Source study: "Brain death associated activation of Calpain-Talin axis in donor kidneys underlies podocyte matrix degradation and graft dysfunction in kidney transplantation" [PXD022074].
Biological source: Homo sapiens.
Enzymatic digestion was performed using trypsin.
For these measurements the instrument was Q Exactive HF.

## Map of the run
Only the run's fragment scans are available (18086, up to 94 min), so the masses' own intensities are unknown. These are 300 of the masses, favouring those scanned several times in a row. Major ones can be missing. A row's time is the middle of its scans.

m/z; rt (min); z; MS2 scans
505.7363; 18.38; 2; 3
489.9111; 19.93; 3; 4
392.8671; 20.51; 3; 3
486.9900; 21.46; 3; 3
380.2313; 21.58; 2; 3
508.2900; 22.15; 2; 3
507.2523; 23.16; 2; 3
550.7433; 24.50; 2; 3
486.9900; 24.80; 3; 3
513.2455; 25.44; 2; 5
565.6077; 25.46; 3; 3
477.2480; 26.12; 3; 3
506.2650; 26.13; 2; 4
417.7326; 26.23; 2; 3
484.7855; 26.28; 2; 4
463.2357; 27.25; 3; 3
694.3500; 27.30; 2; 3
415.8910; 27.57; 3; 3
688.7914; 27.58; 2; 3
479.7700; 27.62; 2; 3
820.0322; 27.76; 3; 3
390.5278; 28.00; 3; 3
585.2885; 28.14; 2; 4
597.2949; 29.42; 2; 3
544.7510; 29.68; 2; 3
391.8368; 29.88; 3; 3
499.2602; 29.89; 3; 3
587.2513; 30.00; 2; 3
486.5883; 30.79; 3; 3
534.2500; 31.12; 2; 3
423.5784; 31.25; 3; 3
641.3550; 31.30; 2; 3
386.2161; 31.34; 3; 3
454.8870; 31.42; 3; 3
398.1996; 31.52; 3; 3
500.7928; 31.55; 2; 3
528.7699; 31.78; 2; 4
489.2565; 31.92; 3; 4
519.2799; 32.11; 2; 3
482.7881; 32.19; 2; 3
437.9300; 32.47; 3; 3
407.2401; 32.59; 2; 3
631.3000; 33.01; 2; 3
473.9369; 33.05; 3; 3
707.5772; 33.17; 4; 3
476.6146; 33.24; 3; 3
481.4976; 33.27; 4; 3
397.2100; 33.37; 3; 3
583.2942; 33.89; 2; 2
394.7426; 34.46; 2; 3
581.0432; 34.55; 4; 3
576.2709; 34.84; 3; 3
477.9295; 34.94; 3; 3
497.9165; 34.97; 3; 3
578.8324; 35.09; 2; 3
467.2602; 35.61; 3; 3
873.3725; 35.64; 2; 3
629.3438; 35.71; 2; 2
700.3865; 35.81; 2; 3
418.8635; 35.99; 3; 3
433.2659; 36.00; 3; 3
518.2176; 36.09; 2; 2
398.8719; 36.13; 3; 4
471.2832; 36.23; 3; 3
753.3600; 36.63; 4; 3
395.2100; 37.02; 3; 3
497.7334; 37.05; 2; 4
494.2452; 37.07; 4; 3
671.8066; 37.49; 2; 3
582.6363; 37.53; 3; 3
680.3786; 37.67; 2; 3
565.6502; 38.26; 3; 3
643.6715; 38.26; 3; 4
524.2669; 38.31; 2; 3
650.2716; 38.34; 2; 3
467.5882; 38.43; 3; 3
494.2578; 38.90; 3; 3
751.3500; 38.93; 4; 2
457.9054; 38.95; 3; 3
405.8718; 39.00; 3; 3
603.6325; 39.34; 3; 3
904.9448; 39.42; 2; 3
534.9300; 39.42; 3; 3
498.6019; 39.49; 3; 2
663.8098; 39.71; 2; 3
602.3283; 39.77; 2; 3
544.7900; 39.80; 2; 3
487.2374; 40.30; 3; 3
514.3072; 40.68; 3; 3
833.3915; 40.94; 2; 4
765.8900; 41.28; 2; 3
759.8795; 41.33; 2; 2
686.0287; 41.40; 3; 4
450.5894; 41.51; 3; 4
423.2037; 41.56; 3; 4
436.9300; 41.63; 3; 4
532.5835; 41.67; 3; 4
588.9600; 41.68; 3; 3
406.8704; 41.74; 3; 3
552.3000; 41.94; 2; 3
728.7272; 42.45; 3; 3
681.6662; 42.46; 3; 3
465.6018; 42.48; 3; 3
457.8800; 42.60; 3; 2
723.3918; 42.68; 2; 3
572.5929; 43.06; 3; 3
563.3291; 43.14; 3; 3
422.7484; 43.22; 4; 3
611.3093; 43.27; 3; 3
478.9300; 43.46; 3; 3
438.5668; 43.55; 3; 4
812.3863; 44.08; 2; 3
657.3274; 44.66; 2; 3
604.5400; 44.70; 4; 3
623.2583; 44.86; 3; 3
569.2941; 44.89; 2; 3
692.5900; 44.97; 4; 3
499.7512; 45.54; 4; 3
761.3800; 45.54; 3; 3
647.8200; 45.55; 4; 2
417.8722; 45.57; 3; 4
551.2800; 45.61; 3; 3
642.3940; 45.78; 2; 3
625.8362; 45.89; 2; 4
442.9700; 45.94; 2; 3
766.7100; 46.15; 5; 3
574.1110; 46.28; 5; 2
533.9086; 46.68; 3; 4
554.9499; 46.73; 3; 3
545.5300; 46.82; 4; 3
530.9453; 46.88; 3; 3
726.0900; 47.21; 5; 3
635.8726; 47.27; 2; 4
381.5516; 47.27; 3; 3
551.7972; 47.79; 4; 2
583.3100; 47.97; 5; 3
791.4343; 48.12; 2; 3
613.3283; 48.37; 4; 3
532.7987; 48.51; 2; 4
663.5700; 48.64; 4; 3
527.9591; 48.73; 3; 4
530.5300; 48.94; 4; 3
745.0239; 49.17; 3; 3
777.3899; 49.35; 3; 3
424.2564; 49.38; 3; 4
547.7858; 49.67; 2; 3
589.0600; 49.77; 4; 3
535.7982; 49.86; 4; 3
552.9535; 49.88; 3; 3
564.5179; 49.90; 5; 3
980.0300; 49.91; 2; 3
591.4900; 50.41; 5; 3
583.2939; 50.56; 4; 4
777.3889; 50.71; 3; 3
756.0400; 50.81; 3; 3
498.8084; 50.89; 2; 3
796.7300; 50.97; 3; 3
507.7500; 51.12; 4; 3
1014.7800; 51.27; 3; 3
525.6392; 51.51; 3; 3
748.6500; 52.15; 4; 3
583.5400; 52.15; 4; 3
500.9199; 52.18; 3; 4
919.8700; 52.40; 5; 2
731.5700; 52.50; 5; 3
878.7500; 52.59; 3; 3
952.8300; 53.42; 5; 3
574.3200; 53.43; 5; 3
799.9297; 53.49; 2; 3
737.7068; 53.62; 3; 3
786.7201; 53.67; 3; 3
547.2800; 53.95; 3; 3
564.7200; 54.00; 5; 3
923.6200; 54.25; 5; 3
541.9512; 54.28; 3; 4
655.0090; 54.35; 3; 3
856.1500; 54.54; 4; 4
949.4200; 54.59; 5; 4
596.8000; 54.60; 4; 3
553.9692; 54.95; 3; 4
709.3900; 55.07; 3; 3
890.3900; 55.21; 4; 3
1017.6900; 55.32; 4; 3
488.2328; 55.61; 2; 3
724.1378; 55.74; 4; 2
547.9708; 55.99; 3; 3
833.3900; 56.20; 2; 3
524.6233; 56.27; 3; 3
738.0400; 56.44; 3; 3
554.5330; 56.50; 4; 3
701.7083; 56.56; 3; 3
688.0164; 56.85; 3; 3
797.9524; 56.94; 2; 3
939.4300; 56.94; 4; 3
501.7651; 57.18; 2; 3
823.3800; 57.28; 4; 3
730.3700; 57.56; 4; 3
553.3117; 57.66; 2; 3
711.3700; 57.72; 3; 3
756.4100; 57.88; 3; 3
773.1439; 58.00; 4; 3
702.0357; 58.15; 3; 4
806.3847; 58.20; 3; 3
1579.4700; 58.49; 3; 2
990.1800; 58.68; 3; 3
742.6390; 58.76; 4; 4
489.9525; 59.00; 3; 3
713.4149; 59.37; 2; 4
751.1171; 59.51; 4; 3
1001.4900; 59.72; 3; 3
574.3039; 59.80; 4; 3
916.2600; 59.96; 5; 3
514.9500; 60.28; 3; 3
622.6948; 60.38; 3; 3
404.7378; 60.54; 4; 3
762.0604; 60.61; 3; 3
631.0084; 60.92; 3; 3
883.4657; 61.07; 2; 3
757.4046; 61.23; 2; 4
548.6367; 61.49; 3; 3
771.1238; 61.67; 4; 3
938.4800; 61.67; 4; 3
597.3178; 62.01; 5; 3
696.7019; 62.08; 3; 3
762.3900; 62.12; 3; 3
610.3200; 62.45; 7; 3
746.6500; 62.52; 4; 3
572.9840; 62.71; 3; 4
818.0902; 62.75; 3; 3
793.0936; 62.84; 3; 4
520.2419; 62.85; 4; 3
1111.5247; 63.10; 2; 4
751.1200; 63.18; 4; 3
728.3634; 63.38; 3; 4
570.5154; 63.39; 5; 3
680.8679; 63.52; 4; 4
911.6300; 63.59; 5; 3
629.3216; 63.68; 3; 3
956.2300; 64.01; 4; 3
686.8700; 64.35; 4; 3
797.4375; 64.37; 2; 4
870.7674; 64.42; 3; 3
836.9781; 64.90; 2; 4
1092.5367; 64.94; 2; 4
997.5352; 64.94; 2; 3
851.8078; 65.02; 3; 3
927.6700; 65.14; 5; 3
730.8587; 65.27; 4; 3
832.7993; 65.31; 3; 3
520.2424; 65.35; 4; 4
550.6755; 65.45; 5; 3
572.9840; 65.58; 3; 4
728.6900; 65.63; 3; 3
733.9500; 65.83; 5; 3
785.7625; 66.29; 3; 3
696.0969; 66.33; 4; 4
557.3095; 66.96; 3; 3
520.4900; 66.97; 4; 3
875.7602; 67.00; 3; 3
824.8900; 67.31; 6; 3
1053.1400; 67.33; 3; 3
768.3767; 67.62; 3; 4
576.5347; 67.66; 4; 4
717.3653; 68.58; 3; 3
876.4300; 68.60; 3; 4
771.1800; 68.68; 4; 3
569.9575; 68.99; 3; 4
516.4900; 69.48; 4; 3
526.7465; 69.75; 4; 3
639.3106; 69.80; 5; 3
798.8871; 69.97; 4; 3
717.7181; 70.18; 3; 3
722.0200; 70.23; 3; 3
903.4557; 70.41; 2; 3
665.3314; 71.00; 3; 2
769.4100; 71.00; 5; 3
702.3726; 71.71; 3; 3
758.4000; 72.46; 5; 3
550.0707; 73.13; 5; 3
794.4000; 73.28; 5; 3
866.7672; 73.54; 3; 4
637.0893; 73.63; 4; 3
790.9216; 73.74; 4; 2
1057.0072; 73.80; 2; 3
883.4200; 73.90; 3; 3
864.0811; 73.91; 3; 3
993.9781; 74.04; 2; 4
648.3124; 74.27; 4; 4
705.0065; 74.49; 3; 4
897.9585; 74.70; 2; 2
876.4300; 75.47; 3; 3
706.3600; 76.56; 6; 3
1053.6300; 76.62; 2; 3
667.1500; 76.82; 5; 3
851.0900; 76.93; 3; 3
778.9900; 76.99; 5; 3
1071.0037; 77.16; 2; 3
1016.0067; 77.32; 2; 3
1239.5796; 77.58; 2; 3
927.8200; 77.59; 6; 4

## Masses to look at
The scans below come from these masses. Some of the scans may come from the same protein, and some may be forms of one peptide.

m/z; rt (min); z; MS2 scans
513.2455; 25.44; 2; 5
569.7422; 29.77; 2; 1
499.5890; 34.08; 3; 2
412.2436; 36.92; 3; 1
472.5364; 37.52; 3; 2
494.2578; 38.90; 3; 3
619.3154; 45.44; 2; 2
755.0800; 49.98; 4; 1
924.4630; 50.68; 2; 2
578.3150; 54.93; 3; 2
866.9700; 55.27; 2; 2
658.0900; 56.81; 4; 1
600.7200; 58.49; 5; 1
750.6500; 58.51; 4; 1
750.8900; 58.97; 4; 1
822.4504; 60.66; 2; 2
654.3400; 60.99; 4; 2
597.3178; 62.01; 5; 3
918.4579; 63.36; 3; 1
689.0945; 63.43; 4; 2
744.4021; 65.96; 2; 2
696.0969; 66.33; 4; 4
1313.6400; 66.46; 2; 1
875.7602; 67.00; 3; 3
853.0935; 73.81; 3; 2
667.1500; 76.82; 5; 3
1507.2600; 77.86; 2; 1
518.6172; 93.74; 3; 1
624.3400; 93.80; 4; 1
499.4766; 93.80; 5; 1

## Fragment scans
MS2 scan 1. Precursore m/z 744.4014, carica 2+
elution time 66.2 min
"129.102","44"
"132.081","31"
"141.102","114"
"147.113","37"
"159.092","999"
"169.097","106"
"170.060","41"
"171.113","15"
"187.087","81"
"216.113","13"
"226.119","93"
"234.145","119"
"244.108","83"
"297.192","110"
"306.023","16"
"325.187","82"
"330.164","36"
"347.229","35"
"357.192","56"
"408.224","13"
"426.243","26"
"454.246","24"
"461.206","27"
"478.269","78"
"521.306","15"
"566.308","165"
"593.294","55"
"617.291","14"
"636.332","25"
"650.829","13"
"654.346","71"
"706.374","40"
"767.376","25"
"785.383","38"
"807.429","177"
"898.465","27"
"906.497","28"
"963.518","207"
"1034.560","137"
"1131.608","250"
Interpretation: LGWPAGVTLDMISK
Certainty: secure, 99%
Peak identities: 147.113 y1; 234.145 y2; 347.229 y3; 478.269 y4; 593.294 y5; 807.429 y7; 906.497 y8; 963.518 y9; 1034.560 y10; 1131.608 y11; 566.308 y11^2+; 171.113 b2; 357.192 b3; 454.246 b4; 129.102 y1-18; 650.829 y12-17^2+; 141.102 internal-PA-28; 169.097 internal-PA; 216.113 internal-GW-28; 226.119 internal-PAG; 244.108 internal-GW; 325.187 internal-PAGV; 330.164 internal-TLD; 461.206 internal-TLDM; 159.092 immonium W

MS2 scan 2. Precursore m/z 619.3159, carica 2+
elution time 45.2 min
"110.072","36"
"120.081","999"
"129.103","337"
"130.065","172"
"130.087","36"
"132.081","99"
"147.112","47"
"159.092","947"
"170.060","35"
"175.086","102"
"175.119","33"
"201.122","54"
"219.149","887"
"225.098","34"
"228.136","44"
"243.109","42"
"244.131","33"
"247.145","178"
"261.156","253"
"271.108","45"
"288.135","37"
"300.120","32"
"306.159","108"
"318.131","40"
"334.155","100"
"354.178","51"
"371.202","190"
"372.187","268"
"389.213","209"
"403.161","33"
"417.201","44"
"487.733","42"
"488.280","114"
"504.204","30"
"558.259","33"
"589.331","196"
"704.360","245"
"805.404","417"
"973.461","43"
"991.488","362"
Interpretation: VFWTDTVQNK
Certainty: secure, 99%
Peak identities: 147.112 y1; 261.156 y2; 389.213 y3; 488.280 y4; 589.331 y5; 704.360 y6; 805.404 y7; 991.488 y8; 247.145 b2; 129.103 y1-18; 130.087 y1-17; 244.131 y2-17; 371.202 y3-18; 372.187 y3-17; 973.461 y8-18; 487.733 y8-17^2+; 219.149 a2; 201.122 internal-TV; 228.136 internal-VQ; 243.109 internal-QN; 288.135 internal-WT; 300.120 internal-TDT-18; 306.159 internal-FW-28; 318.131 internal-TDT; 334.155 internal-FW; 403.161 internal-WTD; 417.201 internal-TDTV; 120.081 immonium F; 159.092 immonium W

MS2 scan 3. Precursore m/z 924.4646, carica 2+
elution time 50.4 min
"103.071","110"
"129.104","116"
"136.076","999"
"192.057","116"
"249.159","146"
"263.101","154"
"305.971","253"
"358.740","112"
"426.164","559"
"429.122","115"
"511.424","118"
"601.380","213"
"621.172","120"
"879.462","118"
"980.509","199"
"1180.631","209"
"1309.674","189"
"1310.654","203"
Interpretation: FDYIETVTYDGIQRK
Certainty: secure, 99%
Peak identities: 601.380 y5; 879.462 y7; 980.509 y8; 1180.631 y10; 1309.674 y11; 263.101 b2; 426.164 b3; 136.076 immonium Y

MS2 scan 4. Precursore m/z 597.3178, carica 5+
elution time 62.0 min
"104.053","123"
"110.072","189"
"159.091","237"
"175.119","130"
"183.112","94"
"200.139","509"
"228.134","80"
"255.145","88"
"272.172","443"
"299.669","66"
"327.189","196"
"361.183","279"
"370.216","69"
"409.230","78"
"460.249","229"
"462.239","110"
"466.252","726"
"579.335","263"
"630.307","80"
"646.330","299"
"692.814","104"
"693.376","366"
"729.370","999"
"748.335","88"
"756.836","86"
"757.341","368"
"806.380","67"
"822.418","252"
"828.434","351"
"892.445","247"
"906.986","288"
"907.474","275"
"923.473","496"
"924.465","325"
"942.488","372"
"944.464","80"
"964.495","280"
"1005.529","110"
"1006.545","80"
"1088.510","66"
Interpretation: VNRIDMVNLDGSYRVTLITENLGHPR
Certainty: secure, 99%
Peak identities: 175.119 y1; 272.172 y2; 409.230 y3; 466.252 y4; 579.335 y5; 693.376 y6; 822.418 y7; 923.473 y8; 462.239 y8^2+; 906.986 y16^2+; 964.495 y17^2+; 370.216 b3; 299.669 b5^2+; 729.370 b6; 828.434 b7; 942.488 b8; 255.145 y2-17; 924.465 b8-18; 200.139 internal-NL-28; 228.134 internal-NL; 104.053 immonium M; 110.072 immonium H

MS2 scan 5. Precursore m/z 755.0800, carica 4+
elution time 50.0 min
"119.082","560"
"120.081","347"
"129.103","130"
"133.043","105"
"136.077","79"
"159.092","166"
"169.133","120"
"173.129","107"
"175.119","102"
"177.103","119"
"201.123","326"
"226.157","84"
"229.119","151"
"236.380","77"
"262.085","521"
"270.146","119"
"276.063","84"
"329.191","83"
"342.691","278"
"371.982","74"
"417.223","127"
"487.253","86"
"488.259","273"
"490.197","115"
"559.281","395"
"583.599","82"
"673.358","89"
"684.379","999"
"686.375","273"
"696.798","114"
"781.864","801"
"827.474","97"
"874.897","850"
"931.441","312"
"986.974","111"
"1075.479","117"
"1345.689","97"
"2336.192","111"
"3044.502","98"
Interpretation: TC[+57.0215]VEFDDC[+57.0215]QIWGIC[+57.0215]DQKC[+57.0215]ESRPGR via the M+1 peak
Certainty: probable, 90%
Peak identities: 175.119 y1; 329.191 y3; 559.281 y9^2+; 696.798 y11^2+; 781.864 y13^2+; 874.897 y14^2+; 583.599 y14^3+; 931.441 y15^2+; 1075.479 y17^2+; 262.085 b2; 490.197 b4; 986.974 y16-17^2+; 201.123 internal-VE-28; 229.119 internal-VE; 276.063 internal-DC[+57.0215]; 120.081 immonium F; 133.043 immonium C(cam); 159.092 immonium W

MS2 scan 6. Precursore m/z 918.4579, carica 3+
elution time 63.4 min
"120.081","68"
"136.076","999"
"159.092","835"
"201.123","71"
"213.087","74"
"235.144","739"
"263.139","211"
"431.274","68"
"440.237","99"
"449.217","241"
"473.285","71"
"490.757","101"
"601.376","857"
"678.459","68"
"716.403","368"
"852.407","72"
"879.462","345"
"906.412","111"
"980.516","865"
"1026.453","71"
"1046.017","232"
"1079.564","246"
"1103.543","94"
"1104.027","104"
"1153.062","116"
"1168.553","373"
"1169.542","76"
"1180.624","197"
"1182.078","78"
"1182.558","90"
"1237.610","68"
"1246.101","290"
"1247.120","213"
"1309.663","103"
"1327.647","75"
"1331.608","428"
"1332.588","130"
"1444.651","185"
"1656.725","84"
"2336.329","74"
Relative to scan 3, the neutral mass is about 905.44 Da heavier. Recurring here: that scan's y5, y7, y8, y10 and y11. Moved by the same mass: scan 3's b2 to 1168.553 (b9 here), b3 to 1331.608 (b10 here).
Interpretation: VYWVDSRFDYIETVTYDGIQRK
Certainty: secure, 99%
Peak identities: 431.274 y3; 601.376 y5; 716.403 y6; 879.462 y7; 440.237 y7^2+; 980.516 y8; 490.757 y8^2+; 1079.564 y9; 1180.624 y10; 1309.663 y11; 1046.017 y17^2+; 1103.543 y18^2+; 1153.062 y19^2+; 1246.101 y20^2+; 1327.647 y21^2+; 263.139 b2; 449.217 b3; 1168.553 b9; 1331.608 b10; 1237.610 y20-17^2+; 235.144 a2; 201.123 internal-TV; 120.081 immonium F; 136.076 immonium Y; 159.092 immonium W

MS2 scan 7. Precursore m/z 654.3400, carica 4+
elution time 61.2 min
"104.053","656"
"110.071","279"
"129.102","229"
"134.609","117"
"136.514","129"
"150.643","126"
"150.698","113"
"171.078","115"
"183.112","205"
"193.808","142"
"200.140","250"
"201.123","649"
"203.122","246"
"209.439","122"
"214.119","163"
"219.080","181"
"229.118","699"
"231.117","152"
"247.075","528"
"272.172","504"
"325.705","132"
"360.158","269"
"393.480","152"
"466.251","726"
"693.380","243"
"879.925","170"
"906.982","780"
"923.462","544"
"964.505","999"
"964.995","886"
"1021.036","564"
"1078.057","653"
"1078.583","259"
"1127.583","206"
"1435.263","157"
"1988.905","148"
Interpretation: IDMVNLDGSYRVTLITENLGHPR via the M+1 peak
Certainty: probable, 85%
Peak identities: 272.172 y2; 466.251 y4; 693.380 y6; 923.462 y8; 906.982 y16^2+; 964.505 y17^2+; 1021.036 y18^2+; 1078.057 y19^2+; 1127.583 y20^2+; 229.118 b2; 360.158 b3; 201.123 a2; 203.122 internal-MV-28; 214.119 internal-VN; 219.080 internal-DM-28; 231.117 internal-MV; 247.075 internal-DM; 104.053 immonium M; 110.071 immonium H

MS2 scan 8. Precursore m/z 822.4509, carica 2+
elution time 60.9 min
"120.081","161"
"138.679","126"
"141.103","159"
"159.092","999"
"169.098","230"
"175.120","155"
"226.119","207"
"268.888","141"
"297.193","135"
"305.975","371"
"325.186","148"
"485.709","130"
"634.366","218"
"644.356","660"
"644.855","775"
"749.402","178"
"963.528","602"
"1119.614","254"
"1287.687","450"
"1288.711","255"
Relative to scan 1, the neutral mass is about 156.10 Da heavier. Shifted by that mass: that scan's y4 to 634.366 (y5 here), y5 to 749.402 (y6 here), y7 to 963.528 (y8 here), y9 to 1119.614 (y10 here), y11 to 1287.687 (y12 here).
Interpretation: LGWPAGVTLDMISKR
Certainty: probable, 90%
Peak identities: 175.120 y1; 634.366 y5; 749.402 y6; 963.528 y8; 1119.614 y10; 1287.687 y12; 644.356 y12^2+; 141.103 internal-PA-28; 169.098 internal-PA; 226.119 internal-PAG; 325.186 internal-PAGV; 159.092 immonium W; 644.855 y12^2+ M+1

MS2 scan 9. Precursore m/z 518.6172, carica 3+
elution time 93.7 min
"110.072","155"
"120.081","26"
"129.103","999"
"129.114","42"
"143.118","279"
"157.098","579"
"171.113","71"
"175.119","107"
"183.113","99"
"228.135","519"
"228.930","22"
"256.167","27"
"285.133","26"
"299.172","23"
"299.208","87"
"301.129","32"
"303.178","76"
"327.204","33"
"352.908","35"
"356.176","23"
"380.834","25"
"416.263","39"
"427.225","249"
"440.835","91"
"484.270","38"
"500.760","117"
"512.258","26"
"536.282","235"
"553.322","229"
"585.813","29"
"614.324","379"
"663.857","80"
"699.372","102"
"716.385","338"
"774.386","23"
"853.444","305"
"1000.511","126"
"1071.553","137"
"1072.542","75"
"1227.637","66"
Interpretation: GVAVGVAFHYHLQR
Certainty: secure, 99%
Peak identities: 175.119 y1; 303.178 y2; 416.263 y3; 553.322 y4; 716.385 y5; 853.444 y6; 427.225 y6^2+; 1000.511 y7; 500.760 y7^2+; 1071.553 y8; 536.282 y8^2+; 585.813 y9^2+; 1227.637 y10; 614.324 y10^2+; 663.857 y11^2+; 699.372 y12^2+; 157.098 b2; 228.135 b3; 327.204 b4; 129.103 a2; 299.208 a4; 143.118 internal-VA-28; 171.113 internal-VA; 256.167 internal-VGV; 285.133 internal-FH; 301.129 internal-HY; 110.072 immonium H; 120.081 immonium F; 129.114 immonium R

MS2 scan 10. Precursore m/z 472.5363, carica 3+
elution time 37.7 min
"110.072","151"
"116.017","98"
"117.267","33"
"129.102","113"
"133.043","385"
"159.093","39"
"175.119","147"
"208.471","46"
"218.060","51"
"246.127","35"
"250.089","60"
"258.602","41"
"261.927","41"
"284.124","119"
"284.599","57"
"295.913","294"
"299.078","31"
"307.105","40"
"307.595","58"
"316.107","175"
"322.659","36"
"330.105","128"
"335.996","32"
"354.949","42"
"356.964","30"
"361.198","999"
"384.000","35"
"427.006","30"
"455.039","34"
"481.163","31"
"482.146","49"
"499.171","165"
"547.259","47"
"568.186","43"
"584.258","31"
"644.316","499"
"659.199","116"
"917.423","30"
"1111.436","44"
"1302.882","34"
Interpretation: C[+57.0215]GSGHC[+57.0215]IPADWR
Certainty: secure, 99%
Peak identities: 175.119 y1; 361.198 y2; 547.259 y4; 644.316 y5; 322.659 y5^2+; 917.423 y7; 218.060 b2; 499.171 b5; 250.089 b5^2+; 659.199 b6; 330.105 b6^2+; 481.163 b5-18; 133.043 a1; 284.124 internal-PAD; 110.072 immonium H; 159.093 immonium W

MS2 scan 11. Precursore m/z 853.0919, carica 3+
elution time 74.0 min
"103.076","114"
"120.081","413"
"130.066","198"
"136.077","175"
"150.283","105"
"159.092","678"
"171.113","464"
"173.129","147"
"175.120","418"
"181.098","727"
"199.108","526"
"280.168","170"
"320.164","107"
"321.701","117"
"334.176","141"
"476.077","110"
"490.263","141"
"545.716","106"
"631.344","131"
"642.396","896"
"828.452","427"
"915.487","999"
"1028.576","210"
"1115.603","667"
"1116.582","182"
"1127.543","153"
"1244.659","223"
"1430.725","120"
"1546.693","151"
Interpretation: PTVGYLFFSDWESLSGEPKLER
Certainty: probable, 90%
Peak identities: 175.120 y1; 642.396 y5; 321.701 y5^2+; 828.452 y7; 915.487 y8; 1028.576 y9; 1115.603 y10; 1244.659 y11; 1430.725 y12; 199.108 b2; 631.344 b6; 1127.543 b10; 181.098 b2-18; 280.168 b3-18; 171.113 a2; 334.176 internal-GYL; 120.081 immonium F; 136.077 immonium Y; 159.092 immonium W

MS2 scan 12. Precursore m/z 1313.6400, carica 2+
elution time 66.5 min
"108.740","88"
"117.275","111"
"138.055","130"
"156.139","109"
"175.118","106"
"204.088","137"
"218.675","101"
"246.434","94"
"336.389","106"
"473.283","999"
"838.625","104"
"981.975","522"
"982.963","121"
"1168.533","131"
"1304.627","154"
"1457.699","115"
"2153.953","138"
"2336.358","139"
Interpretation: VYWVDSRFDYIETVTYDGIQR via the M+1 peak
Certainty: uncertain, 60%
Peak identities: 175.118 y1; 473.283 y4; 1457.699 y12; 981.975 y16^2+; 1168.533 b9; 1304.627 parent-17^2+

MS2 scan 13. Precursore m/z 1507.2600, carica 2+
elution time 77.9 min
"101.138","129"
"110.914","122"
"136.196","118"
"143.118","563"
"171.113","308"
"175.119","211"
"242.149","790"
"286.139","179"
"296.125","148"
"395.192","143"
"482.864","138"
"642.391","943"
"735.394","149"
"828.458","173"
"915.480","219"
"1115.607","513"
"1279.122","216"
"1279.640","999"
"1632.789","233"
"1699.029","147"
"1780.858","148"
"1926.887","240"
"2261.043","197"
Interpretation: GIAVDPTVGYLFFSDWESLSGEPKLER via the M+1 peak
Certainty: probable, 90%
Peak identities: 175.119 y1; 642.391 y5; 828.458 y7; 915.480 y8; 1115.607 y10; 1632.789 y14; 1926.887 y16; 1279.122 y22^2+; 171.113 b2; 242.149 b3; 735.394 b8-18; 143.118 a2; 286.139 internal-AVD

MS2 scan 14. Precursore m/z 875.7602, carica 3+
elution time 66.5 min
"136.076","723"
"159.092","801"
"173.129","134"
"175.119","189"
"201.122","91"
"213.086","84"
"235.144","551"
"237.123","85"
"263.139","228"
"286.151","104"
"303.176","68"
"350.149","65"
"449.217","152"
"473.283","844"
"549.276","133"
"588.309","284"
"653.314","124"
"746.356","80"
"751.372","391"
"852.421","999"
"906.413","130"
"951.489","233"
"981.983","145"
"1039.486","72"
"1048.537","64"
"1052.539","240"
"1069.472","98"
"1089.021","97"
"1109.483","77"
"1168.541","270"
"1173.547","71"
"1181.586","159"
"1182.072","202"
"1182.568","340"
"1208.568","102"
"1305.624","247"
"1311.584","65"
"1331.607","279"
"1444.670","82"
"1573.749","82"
Compared with scan 6, this peptide measures about 128.09 Da lighter. Shared peaks include that scan's b2, b3, b9 and b10. Moved by the same mass: that scan's y3 to 303.176 (y2 here), y5 to 473.283 (y4 here), y6 to 588.309 (y5 here), y7 to 751.372 (y6 here), y8 to 852.421 (y7 here).
Interpretation: VYWVDSRFDYIETVTYDGIQR
Certainty: secure, 99%
Peak identities: 175.119 y1; 303.176 y2; 473.283 y4; 588.309 y5; 751.372 y6; 852.421 y7; 951.489 y8; 1052.539 y9; 1181.586 y10; 981.983 y16^2+; 1039.486 y17^2+; 1089.021 y18^2+; 1182.072 y19^2+; 263.139 b2; 449.217 b3; 1168.541 b9; 1331.607 b10; 1444.670 b11; 1573.749 b12; 286.151 y2-17; 1173.547 y19-17^2+; 235.144 a2; 173.129 internal-TV-28; 201.122 internal-TV; 350.149 internal-YW; 136.076 immonium Y; 159.092 immonium W; 1182.568 y19^2+ M+1
Further peaks fit a co-eluting peptide: IFWPC[+57.0215]GLTIDYPNR/2 at m/z 876.43, with 549.276 y4; 1048.537 y9; 1208.568 y10; 1305.624 y11

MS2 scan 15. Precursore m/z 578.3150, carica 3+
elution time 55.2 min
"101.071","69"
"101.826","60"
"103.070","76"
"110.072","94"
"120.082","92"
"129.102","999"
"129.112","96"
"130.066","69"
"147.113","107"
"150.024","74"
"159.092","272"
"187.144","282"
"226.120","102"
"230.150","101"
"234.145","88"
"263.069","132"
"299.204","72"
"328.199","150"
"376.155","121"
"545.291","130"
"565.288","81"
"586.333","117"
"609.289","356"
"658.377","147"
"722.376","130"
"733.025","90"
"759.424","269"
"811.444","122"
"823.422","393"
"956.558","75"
Interpretation: TKLGWPAGVTLDM[+15.9949]ISK
Certainty: secure, 99%
Peak identities: 147.113 y1; 234.145 y2; 609.289 y5; 722.376 y6; 823.422 y7; 230.150 b2; 586.333 b5; 811.444 b8; 129.102 y1-18; 545.291 y5-64; 658.377 y6-64; 759.424 y7-64; 226.120 internal-PAG; 376.155 internal-LDM[+15.9949]; 159.092 immonium W

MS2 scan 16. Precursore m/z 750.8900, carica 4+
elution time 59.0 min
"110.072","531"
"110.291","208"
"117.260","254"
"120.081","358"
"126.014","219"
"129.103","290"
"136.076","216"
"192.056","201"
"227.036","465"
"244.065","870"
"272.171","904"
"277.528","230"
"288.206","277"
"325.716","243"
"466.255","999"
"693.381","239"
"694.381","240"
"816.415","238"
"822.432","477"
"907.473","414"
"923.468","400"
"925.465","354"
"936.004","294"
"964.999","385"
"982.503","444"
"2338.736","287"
Interpretation: VN[+0.9840]RIDM[+15.9949]VNLDGSYRVTLITENLGHPR via the M+1 peak
Certainty: outside chance, 25%
Next best: VNRIDM[+15.9949]VN[+0.9840]LDGSYRVTLITENLGHPR via the M+1 peak (outside chance, 20%); VNRIDM[+15.9949]VNLDGSYRVTLITENLGHPR via the M+2 peak (outside chance, 15%)
The 1 Da shift has two readings: isotope or deamidation.
Peak identities under the best match: 272.171 y2; 466.255 y4; 693.381 y6; 822.432 y7; 923.468 y8; 982.503 b17^2+; 110.072 immonium H; 136.076 immonium Y; 694.381 y6 M+1

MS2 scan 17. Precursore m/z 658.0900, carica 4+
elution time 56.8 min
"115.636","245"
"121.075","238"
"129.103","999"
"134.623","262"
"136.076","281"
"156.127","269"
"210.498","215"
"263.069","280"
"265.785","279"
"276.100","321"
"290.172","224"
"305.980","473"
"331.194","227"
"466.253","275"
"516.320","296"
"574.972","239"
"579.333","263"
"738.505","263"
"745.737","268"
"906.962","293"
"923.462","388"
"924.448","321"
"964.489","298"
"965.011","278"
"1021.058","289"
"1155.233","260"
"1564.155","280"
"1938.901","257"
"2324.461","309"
Against scan 4, this peptide measures about 353.22 Da lighter. The peaks in common include that scan's y4, y5, y8 and y17^2+.
Interpretation: IDM[+15.9949]VNLDGSYRVTLITENLGHPR
Certainty: uncertain, 60%
Peak identities: 466.253 y4; 579.333 y5; 290.172 y5^2+; 923.462 y8; 964.489 y17^2+; 1021.058 y18^2+; 136.076 immonium Y

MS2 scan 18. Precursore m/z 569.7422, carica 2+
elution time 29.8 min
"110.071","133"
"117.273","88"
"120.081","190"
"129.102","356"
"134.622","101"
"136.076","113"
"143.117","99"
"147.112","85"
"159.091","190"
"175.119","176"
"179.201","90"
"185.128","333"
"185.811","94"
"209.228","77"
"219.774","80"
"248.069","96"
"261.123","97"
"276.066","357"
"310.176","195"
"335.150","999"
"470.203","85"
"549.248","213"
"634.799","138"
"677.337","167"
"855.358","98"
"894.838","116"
Interpretation: C[+57.0215]DWKVDC[+57.0215]R
Certainty: secure, 98%
Peak identities: 175.119 y1; 335.150 y2; 549.248 y4; 677.337 y5; 276.066 b2; 248.069 a2; 159.091 immonium W

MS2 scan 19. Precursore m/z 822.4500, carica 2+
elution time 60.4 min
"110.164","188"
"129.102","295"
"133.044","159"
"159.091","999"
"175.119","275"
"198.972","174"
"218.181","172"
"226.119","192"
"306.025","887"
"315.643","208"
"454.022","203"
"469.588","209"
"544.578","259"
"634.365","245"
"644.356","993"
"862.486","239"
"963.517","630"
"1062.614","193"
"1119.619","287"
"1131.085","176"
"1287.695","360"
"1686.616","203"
The same precursor as scan 8 and at about the same time. Recurring here: scan 8's y1, y5, y8, y10, y12 and y12^2+.
Interpretation: LGWPAGVTLDMISKR
Certainty: secure, 99%
Peak identities: 175.119 y1; 634.365 y5; 862.486 y7; 963.517 y8; 1062.614 y9; 1119.619 y10; 1287.695 y12; 644.356 y12^2+; 226.119 internal-PAG; 159.091 immonium W

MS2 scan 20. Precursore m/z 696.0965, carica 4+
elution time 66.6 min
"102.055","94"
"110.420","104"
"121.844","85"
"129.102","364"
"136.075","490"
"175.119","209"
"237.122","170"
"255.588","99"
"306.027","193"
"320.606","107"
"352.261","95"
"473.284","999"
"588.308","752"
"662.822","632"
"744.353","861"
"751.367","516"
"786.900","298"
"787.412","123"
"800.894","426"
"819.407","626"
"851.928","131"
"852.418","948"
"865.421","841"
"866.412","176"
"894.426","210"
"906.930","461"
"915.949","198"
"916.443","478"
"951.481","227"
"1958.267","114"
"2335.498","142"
Against scan 14, this peptide measures about 156.10 Da heavier. The peaks in common include that scan's y1, y4, y5, y6, y7 and y8.
Interpretation: RVYWVDSRFDYIETVTYDGIQR
Certainty: secure, 99%
Peak identities: 175.119 y1; 473.284 y4; 588.308 y5; 751.367 y6; 852.418 y7; 951.481 y8; 819.407 b6; 662.822 b10^2+; 744.353 b11^2+; 800.894 b12^2+; 865.421 b13^2+; 915.949 b14^2+; 906.930 b14-18^2+; 102.055 immonium E; 136.075 immonium Y

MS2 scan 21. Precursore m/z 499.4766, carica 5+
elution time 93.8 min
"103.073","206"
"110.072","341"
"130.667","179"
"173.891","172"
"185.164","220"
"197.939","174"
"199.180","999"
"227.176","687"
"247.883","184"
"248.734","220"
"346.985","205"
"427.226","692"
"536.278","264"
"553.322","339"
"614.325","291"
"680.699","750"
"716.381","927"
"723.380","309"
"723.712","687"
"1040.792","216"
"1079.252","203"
Relative to scan 9, the neutral mass is about 939.52 Da heavier. Recurring here: scan 9's y4, y5, y6^2+, y8^2+ and y10^2+.
Interpretation: ILVESQNRGVAVGVAFHYHLQR
Certainty: probable, 90%
Peak identities: 553.322 y4; 716.381 y5; 427.226 y6^2+; 536.278 y8^2+; 614.325 y10^2+; 723.380 y19^3+; 227.176 b2; 199.180 a2; 110.072 immonium H; 723.712 y19^3+ M+1

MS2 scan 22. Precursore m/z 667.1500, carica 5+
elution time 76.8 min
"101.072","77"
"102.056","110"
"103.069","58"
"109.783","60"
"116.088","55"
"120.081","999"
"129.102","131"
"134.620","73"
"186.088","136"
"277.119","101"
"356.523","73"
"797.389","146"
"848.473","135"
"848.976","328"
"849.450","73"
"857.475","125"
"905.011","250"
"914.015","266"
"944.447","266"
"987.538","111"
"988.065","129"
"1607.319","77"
Interpretation: KTVVHGGSLIPHPFGVSLFEGQVFFTDWTK via the M+1 peak
Certainty: uncertain, 50%
Next best: KTVVHGGSLIPHPFGVSLFEGQ[+0.9840]VFFTDWTK (outside chance, 10%)
The 1 Da shift has two readings: isotope or deamidation.
Peak identities under the best match: 797.389 y6; 944.447 y7; 857.475 b17^2+; 914.015 b18^2+; 987.538 b19^2+; 129.102 y1-18; 848.473 b17-18^2+; 905.011 b18-18^2+; 186.088 internal-GQ; 277.119 internal-FE; 101.072 immonium Q; 102.056 immonium E; 120.081 immonium F; 848.976 b17-18^2+ M+1

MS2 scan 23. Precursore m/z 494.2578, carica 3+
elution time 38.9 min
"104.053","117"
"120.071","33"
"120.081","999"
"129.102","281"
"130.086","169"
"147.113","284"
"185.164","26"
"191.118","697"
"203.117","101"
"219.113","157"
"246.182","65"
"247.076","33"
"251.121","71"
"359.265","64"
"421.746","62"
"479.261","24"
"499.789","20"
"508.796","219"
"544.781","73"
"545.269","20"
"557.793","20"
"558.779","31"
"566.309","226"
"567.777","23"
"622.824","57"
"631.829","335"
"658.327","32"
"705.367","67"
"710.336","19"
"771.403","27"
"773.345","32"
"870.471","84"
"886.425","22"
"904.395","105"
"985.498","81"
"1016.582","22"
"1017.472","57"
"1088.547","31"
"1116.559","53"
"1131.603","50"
Interpretation: AFMDGSNRKDLVK
Certainty: secure, 99%
Peak identities: 147.113 y1; 246.182 y2; 359.265 y3; 1016.582 y9; 508.796 y9^2+; 1131.603 y10; 566.309 y10^2+; 631.829 y11^2+; 705.367 y12^2+; 219.113 b2; 129.102 y1-18; 130.086 y1-17; 499.789 y9-18^2+; 557.793 y10-17^2+; 622.824 y11-18^2+; 191.118 a2; 247.076 internal-MD; 104.053 immonium M; 120.081 immonium F

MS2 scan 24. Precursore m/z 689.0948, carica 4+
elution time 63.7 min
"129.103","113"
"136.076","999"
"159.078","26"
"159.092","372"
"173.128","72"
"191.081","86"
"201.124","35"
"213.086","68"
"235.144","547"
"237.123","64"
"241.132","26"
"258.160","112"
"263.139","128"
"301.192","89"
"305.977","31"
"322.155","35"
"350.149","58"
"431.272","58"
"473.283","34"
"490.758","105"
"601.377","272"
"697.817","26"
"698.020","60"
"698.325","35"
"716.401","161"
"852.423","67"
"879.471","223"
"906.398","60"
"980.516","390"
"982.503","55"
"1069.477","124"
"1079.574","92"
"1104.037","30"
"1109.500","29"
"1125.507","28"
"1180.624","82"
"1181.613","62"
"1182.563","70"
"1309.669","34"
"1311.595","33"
The same neutral mass as scan 6, at another charge and at about the same time. Recurring here: scan 6's y5, y6, y7, y8, y8^2+, y9, y10 and y11.
Interpretation: VYWVDSRFDYIETVTYDGIQRK
Certainty: probable, 90%
Peak identities: 431.272 y3; 601.377 y5; 301.192 y5^2+; 716.401 y6; 879.471 y7; 980.516 y8; 490.758 y8^2+; 1079.574 y9; 1180.624 y10; 1309.669 y11; 263.139 b2; 129.103 y1-18; 235.144 a2; 173.128 internal-TV-28; 201.124 internal-TV; 322.155 internal-YW-28; 350.149 internal-YW; 136.076 immonium Y; 159.092 immonium W

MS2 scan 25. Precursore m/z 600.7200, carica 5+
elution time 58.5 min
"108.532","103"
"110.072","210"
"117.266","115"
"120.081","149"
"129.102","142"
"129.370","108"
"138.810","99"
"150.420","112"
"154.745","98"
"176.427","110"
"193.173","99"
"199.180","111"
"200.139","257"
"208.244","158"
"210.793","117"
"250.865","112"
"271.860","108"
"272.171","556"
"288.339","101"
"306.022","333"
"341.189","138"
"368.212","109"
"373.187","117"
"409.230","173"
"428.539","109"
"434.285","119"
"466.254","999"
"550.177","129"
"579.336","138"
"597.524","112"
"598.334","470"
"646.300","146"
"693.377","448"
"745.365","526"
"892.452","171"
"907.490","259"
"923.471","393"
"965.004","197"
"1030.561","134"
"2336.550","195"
Interpretation: VNRIDM[+15.9949]VNLDGSYRVTLITENLGHPR via the M+1 peak
Certainty: probable, 85%
Peak identities: 272.171 y2; 409.230 y3; 466.254 y4; 579.336 y5; 693.377 y6; 923.471 y8; 598.334 b5; 745.365 b6; 373.187 b6^2+; 110.072 immonium H

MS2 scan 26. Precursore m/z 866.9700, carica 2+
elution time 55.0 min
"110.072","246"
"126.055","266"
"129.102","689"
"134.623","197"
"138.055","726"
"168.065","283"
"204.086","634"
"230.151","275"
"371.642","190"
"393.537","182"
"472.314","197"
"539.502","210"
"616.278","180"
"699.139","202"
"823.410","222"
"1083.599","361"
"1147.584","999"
Interpretation: TKLGWPAGVTLDM[+15.9949]ISK
Certainty: uncertain, 60%
Peak identities: 823.410 y7; 1147.584 y11; 230.151 b2; 129.102 y1-18; 1083.599 y11-64

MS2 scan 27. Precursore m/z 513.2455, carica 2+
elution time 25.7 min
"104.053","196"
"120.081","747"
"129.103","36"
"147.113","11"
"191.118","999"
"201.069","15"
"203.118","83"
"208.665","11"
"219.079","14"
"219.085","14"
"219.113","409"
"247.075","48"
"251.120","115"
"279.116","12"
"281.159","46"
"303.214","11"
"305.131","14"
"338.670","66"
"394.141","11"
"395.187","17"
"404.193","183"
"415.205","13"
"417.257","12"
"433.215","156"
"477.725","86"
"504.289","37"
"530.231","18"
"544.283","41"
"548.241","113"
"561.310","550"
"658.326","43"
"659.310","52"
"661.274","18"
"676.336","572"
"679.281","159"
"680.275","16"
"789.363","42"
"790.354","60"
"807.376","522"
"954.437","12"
Compared with scan 23, the neutral mass is about 455.28 Da lighter. Recurring here: that scan's b2 and y1. Shifted by that mass, divided by the ion's charge: scan 23's y9 to 561.310 (y5 here), y9^2+ to 281.159 (y5^2+ here), y10 to 676.336 (y6 here), y10^2+ to 338.670 (y6^2+ here), y11^2+ to 404.193 (y7^2+ here).
Interpretation: AFMDGSNRK
Certainty: secure, 99%
Peak identities: 147.113 y1; 303.214 y2; 417.257 y3; 504.289 y4; 561.310 y5; 281.159 y5^2+; 676.336 y6; 338.670 y6^2+; 807.376 y7; 404.193 y7^2+; 954.437 y8; 477.725 y8^2+; 219.113 b2; 129.103 y1-18; 544.283 y5-17; 658.326 y6-18; 659.310 y6-17; 789.363 y7-18; 790.354 y7-17; 395.187 y7-18^2+; 191.118 a2; 219.079 internal-MD-28; 247.075 internal-MD; 251.120 internal-FM-28; 279.116 internal-FM; 394.141 internal-FMD; 415.205 internal-GSNR; 104.053 immonium M; 120.081 immonium F

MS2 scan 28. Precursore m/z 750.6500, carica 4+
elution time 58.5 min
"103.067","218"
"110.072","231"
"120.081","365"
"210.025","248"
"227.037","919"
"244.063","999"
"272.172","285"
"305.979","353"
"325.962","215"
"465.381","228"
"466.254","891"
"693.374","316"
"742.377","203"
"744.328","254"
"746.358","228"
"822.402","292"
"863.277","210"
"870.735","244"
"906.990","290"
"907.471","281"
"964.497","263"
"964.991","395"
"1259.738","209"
Interpretation: VNRIDM[+15.9949]VNLDGSYRVTLITENLGHPR via the M+1 peak
Certainty: uncertain, 45%
Next best: VN[+0.9840]RIDM[+15.9949]VNLDGSYRVTLITENLGHPR (outside chance, 10%)
The 1 Da shift has two readings: isotope or deamidation.
Peak identities under the best match: 272.172 y2; 466.254 y4; 693.374 y6; 906.990 y16^2+; 964.497 y17^2+; 110.072 immonium H; 964.991 y17^2+ M+1

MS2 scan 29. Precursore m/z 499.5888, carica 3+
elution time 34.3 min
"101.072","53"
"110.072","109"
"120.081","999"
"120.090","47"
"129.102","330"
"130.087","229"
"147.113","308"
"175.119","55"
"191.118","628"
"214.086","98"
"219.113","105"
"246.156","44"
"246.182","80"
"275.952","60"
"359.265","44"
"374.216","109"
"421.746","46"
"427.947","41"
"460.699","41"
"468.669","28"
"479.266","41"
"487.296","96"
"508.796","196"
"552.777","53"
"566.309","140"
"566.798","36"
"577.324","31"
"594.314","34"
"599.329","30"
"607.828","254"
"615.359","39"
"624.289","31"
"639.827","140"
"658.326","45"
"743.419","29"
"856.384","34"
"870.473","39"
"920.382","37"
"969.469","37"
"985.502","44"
Compared with scan 23, this peptide measures about 15.99 Da heavier. Shared peaks include that scan's b2, y1, y2, y3, y9^2+ and y10^2+. Shifted by that mass, divided by the ion's charge: that scan's y11^2+ to 639.827.
Interpretation: AFM[+15.9949]DGSNRKDLVK
Certainty: secure, 99%
Peak identities: 147.113 y1; 246.182 y2; 359.265 y3; 508.796 y9^2+; 566.309 y10^2+; 639.827 y11^2+; 219.113 b2; 129.102 y1-18; 130.087 y1-17; 607.828 y11-64^2+; 191.118 a2; 120.081 immonium F

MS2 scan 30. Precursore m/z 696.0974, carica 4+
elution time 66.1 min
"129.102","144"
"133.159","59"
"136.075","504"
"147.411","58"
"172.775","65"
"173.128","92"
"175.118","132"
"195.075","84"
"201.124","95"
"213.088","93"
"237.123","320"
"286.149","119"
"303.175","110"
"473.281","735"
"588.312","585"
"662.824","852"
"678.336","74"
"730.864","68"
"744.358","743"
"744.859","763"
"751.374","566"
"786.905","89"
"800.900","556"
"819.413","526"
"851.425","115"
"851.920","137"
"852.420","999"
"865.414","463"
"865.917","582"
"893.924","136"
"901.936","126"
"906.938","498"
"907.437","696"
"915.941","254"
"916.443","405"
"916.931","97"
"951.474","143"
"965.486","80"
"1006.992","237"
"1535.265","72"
Same precursor as scan 20 and at about the same time. The peaks in common include that scan's b13^2+, b14^2+, y1, y4, y5, y6, y7 and y8.
Interpretation: RVYWVDSRFDYIETVTYDGIQR
Certainty: secure, 99%
Peak identities: 175.118 y1; 303.175 y2; 473.281 y4; 588.312 y5; 751.374 y6; 852.420 y7; 951.474 y8; 819.413 b6; 662.824 b10^2+; 744.358 b11^2+; 800.900 b12^2+; 865.414 b13^2+; 915.941 b14^2+; 965.486 b15^2+; 286.149 y2-17; 906.938 b14-18^2+; 907.437 b14-17^2+; 1006.992 b16-18^2+; 173.128 internal-TV-28; 201.124 internal-TV; 136.075 immonium Y; 744.859 b11^2+ M+1; 865.917 b13^2+ M+1; 916.443 b14^2+ M+1

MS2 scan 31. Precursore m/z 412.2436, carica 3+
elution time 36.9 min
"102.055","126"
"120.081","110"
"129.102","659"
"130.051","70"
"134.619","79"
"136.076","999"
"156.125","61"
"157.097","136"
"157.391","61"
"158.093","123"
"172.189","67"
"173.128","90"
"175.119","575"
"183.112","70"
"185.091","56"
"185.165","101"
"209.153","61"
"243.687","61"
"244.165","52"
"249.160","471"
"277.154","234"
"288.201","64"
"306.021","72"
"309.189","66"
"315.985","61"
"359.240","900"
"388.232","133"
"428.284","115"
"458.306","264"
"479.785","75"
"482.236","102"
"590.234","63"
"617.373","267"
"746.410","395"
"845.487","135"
Interpretation: IYLVETKVNR
Certainty: secure, 99%
Peak identities: 175.119 y1; 388.232 y3; 617.373 y5; 309.189 y5^2+; 746.410 y6; 845.487 y7; 479.785 y8^2+; 277.154 b2; 158.093 y1-17; 249.160 a2; 102.055 immonium E; 136.076 immonium Y

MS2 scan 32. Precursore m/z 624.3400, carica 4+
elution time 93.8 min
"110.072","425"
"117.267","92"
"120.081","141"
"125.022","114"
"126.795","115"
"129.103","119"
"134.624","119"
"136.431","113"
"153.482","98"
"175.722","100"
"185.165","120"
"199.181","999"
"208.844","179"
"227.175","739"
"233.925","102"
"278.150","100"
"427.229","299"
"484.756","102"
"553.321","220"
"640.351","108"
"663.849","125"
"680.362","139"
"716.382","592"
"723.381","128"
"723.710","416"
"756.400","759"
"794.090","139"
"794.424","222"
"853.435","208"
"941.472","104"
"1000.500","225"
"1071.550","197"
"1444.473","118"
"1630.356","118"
Interpretation: ILVESQNRGVAVGVAFHYHLQR via the M+1 peak
Certainty: uncertain, 40%
Next best: ILVESQN[+0.9840]RGVAVGVAFHYHLQR (uncertain, 40%); ILVESQ[+0.9840]NRGVAVGVAFHYHLQR (outside chance, 10%)
The 1 Da shift has two readings: isotope or deamidation.
Peak identities under the best match: 553.321 y4; 716.382 y5; 853.435 y6; 427.229 y6^2+; 1000.500 y7; 1071.550 y8; 663.849 y11^2+; 680.362 y18^3+; 723.381 y19^3+; 756.400 y20^3+; 794.090 y21^3+; 227.175 b2; 199.181 a2; 110.072 immonium H; 120.081 immonium F; 723.710 y19^3+ M+1; 794.424 y21^3+ M+1

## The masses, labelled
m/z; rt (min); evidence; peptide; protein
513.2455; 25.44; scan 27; AFMDGSNRK; LRP2
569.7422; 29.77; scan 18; C[+57.0215]DWKVDC[+57.0215]R; LRP2
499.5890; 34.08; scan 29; AFM[+15.9949]DGSNRKDLVK; LRP2
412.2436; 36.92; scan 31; IYLVETKVNR; LRP2
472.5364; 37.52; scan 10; C[+57.0215]GSGHC[+57.0215]IPADWR; LRP2
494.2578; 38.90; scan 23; AFMDGSNRKDLVK; LRP2
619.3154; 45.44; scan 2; VFWTDTVQNK; LRP2
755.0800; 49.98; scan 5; TC[+57.0215]VEFDDC[+57.0215]QIWGIC[+57.0215]DQKC[+57.0215]ESRPGR via the M+1 peak; LRP2
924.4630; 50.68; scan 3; FDYIETVTYDGIQRK; LRP2
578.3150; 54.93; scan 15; TKLGWPAGVTLDM[+15.9949]ISK; LRP2
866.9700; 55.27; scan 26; TKLGWPAGVTLDM[+15.9949]ISK (uncertain); LRP2, if the peptide is right
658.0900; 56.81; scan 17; IDM[+15.9949]VNLDGSYRVTLITENLGHPR (uncertain); LRP2, if the peptide is right
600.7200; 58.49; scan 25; VNRIDM[+15.9949]VNLDGSYRVTLITENLGHPR via the M+1 peak; LRP2
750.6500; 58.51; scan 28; VNRIDM[+15.9949]VNLDGSYRVTLITENLGHPR via the M+1 peak (only a guess); LRP2, if the peptide is right
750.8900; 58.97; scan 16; VN[+0.9840]RIDM[+15.9949]VNLDGSYRVTLITENLGHPR via the M+1 peak (only a guess); LRP2, if the peptide is right
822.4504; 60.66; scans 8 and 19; LGWPAGVTLDMISKR; LRP2
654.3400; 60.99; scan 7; IDMVNLDGSYRVTLITENLGHPR via the M+1 peak; LRP2
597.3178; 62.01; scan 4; VNRIDMVNLDGSYRVTLITENLGHPR; LRP2
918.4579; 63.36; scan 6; VYWVDSRFDYIETVTYDGIQRK; LRP2
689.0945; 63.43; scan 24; VYWVDSRFDYIETVTYDGIQRK; LRP2
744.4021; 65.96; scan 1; LGWPAGVTLDMISK; LRP2
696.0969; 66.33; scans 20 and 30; RVYWVDSRFDYIETVTYDGIQR; LRP2
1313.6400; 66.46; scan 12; VYWVDSRFDYIETVTYDGIQR via the M+1 peak (uncertain); LRP2, if the peptide is right
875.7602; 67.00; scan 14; VYWVDSRFDYIETVTYDGIQR; LRP2
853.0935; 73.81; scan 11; PTVGYLFFSDWESLSGEPKLER; LRP2
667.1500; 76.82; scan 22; KTVVHGGSLIPHPFGVSLFEGQVFFTDWTK via the M+1 peak (only a guess); LRP2, if the peptide is right
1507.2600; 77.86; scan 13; GIAVDPTVGYLFFSDWESLSGEPKLER via the M+1 peak; LRP2
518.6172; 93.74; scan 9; GVAVGVAFHYHLQR; LRP2
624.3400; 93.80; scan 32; ILVESQNRGVAVGVAFHYHLQR via the M+1 peak (uncertain); LRP2
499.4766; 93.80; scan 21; ILVESQNRGVAVGVAFHYHLQR; LRP2

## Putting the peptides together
- Scans 1, 2, 3, 4, 5, 6, 7, 8, 9, 10, 11, 13, 14, 15, 18, 19, 20, 21, 23, 24, 25, 27, 29, 30, 31 and 32: 20 peptides of Low-density lipoprotein receptor-related protein 2 (LRP2, P98164). These scans cover residues 35-46, 164-171, 345-368, 416-447 and 481-592 of its 4655 residues. Scans 12, 16, 17, 22, 26 and 28 may belong here too.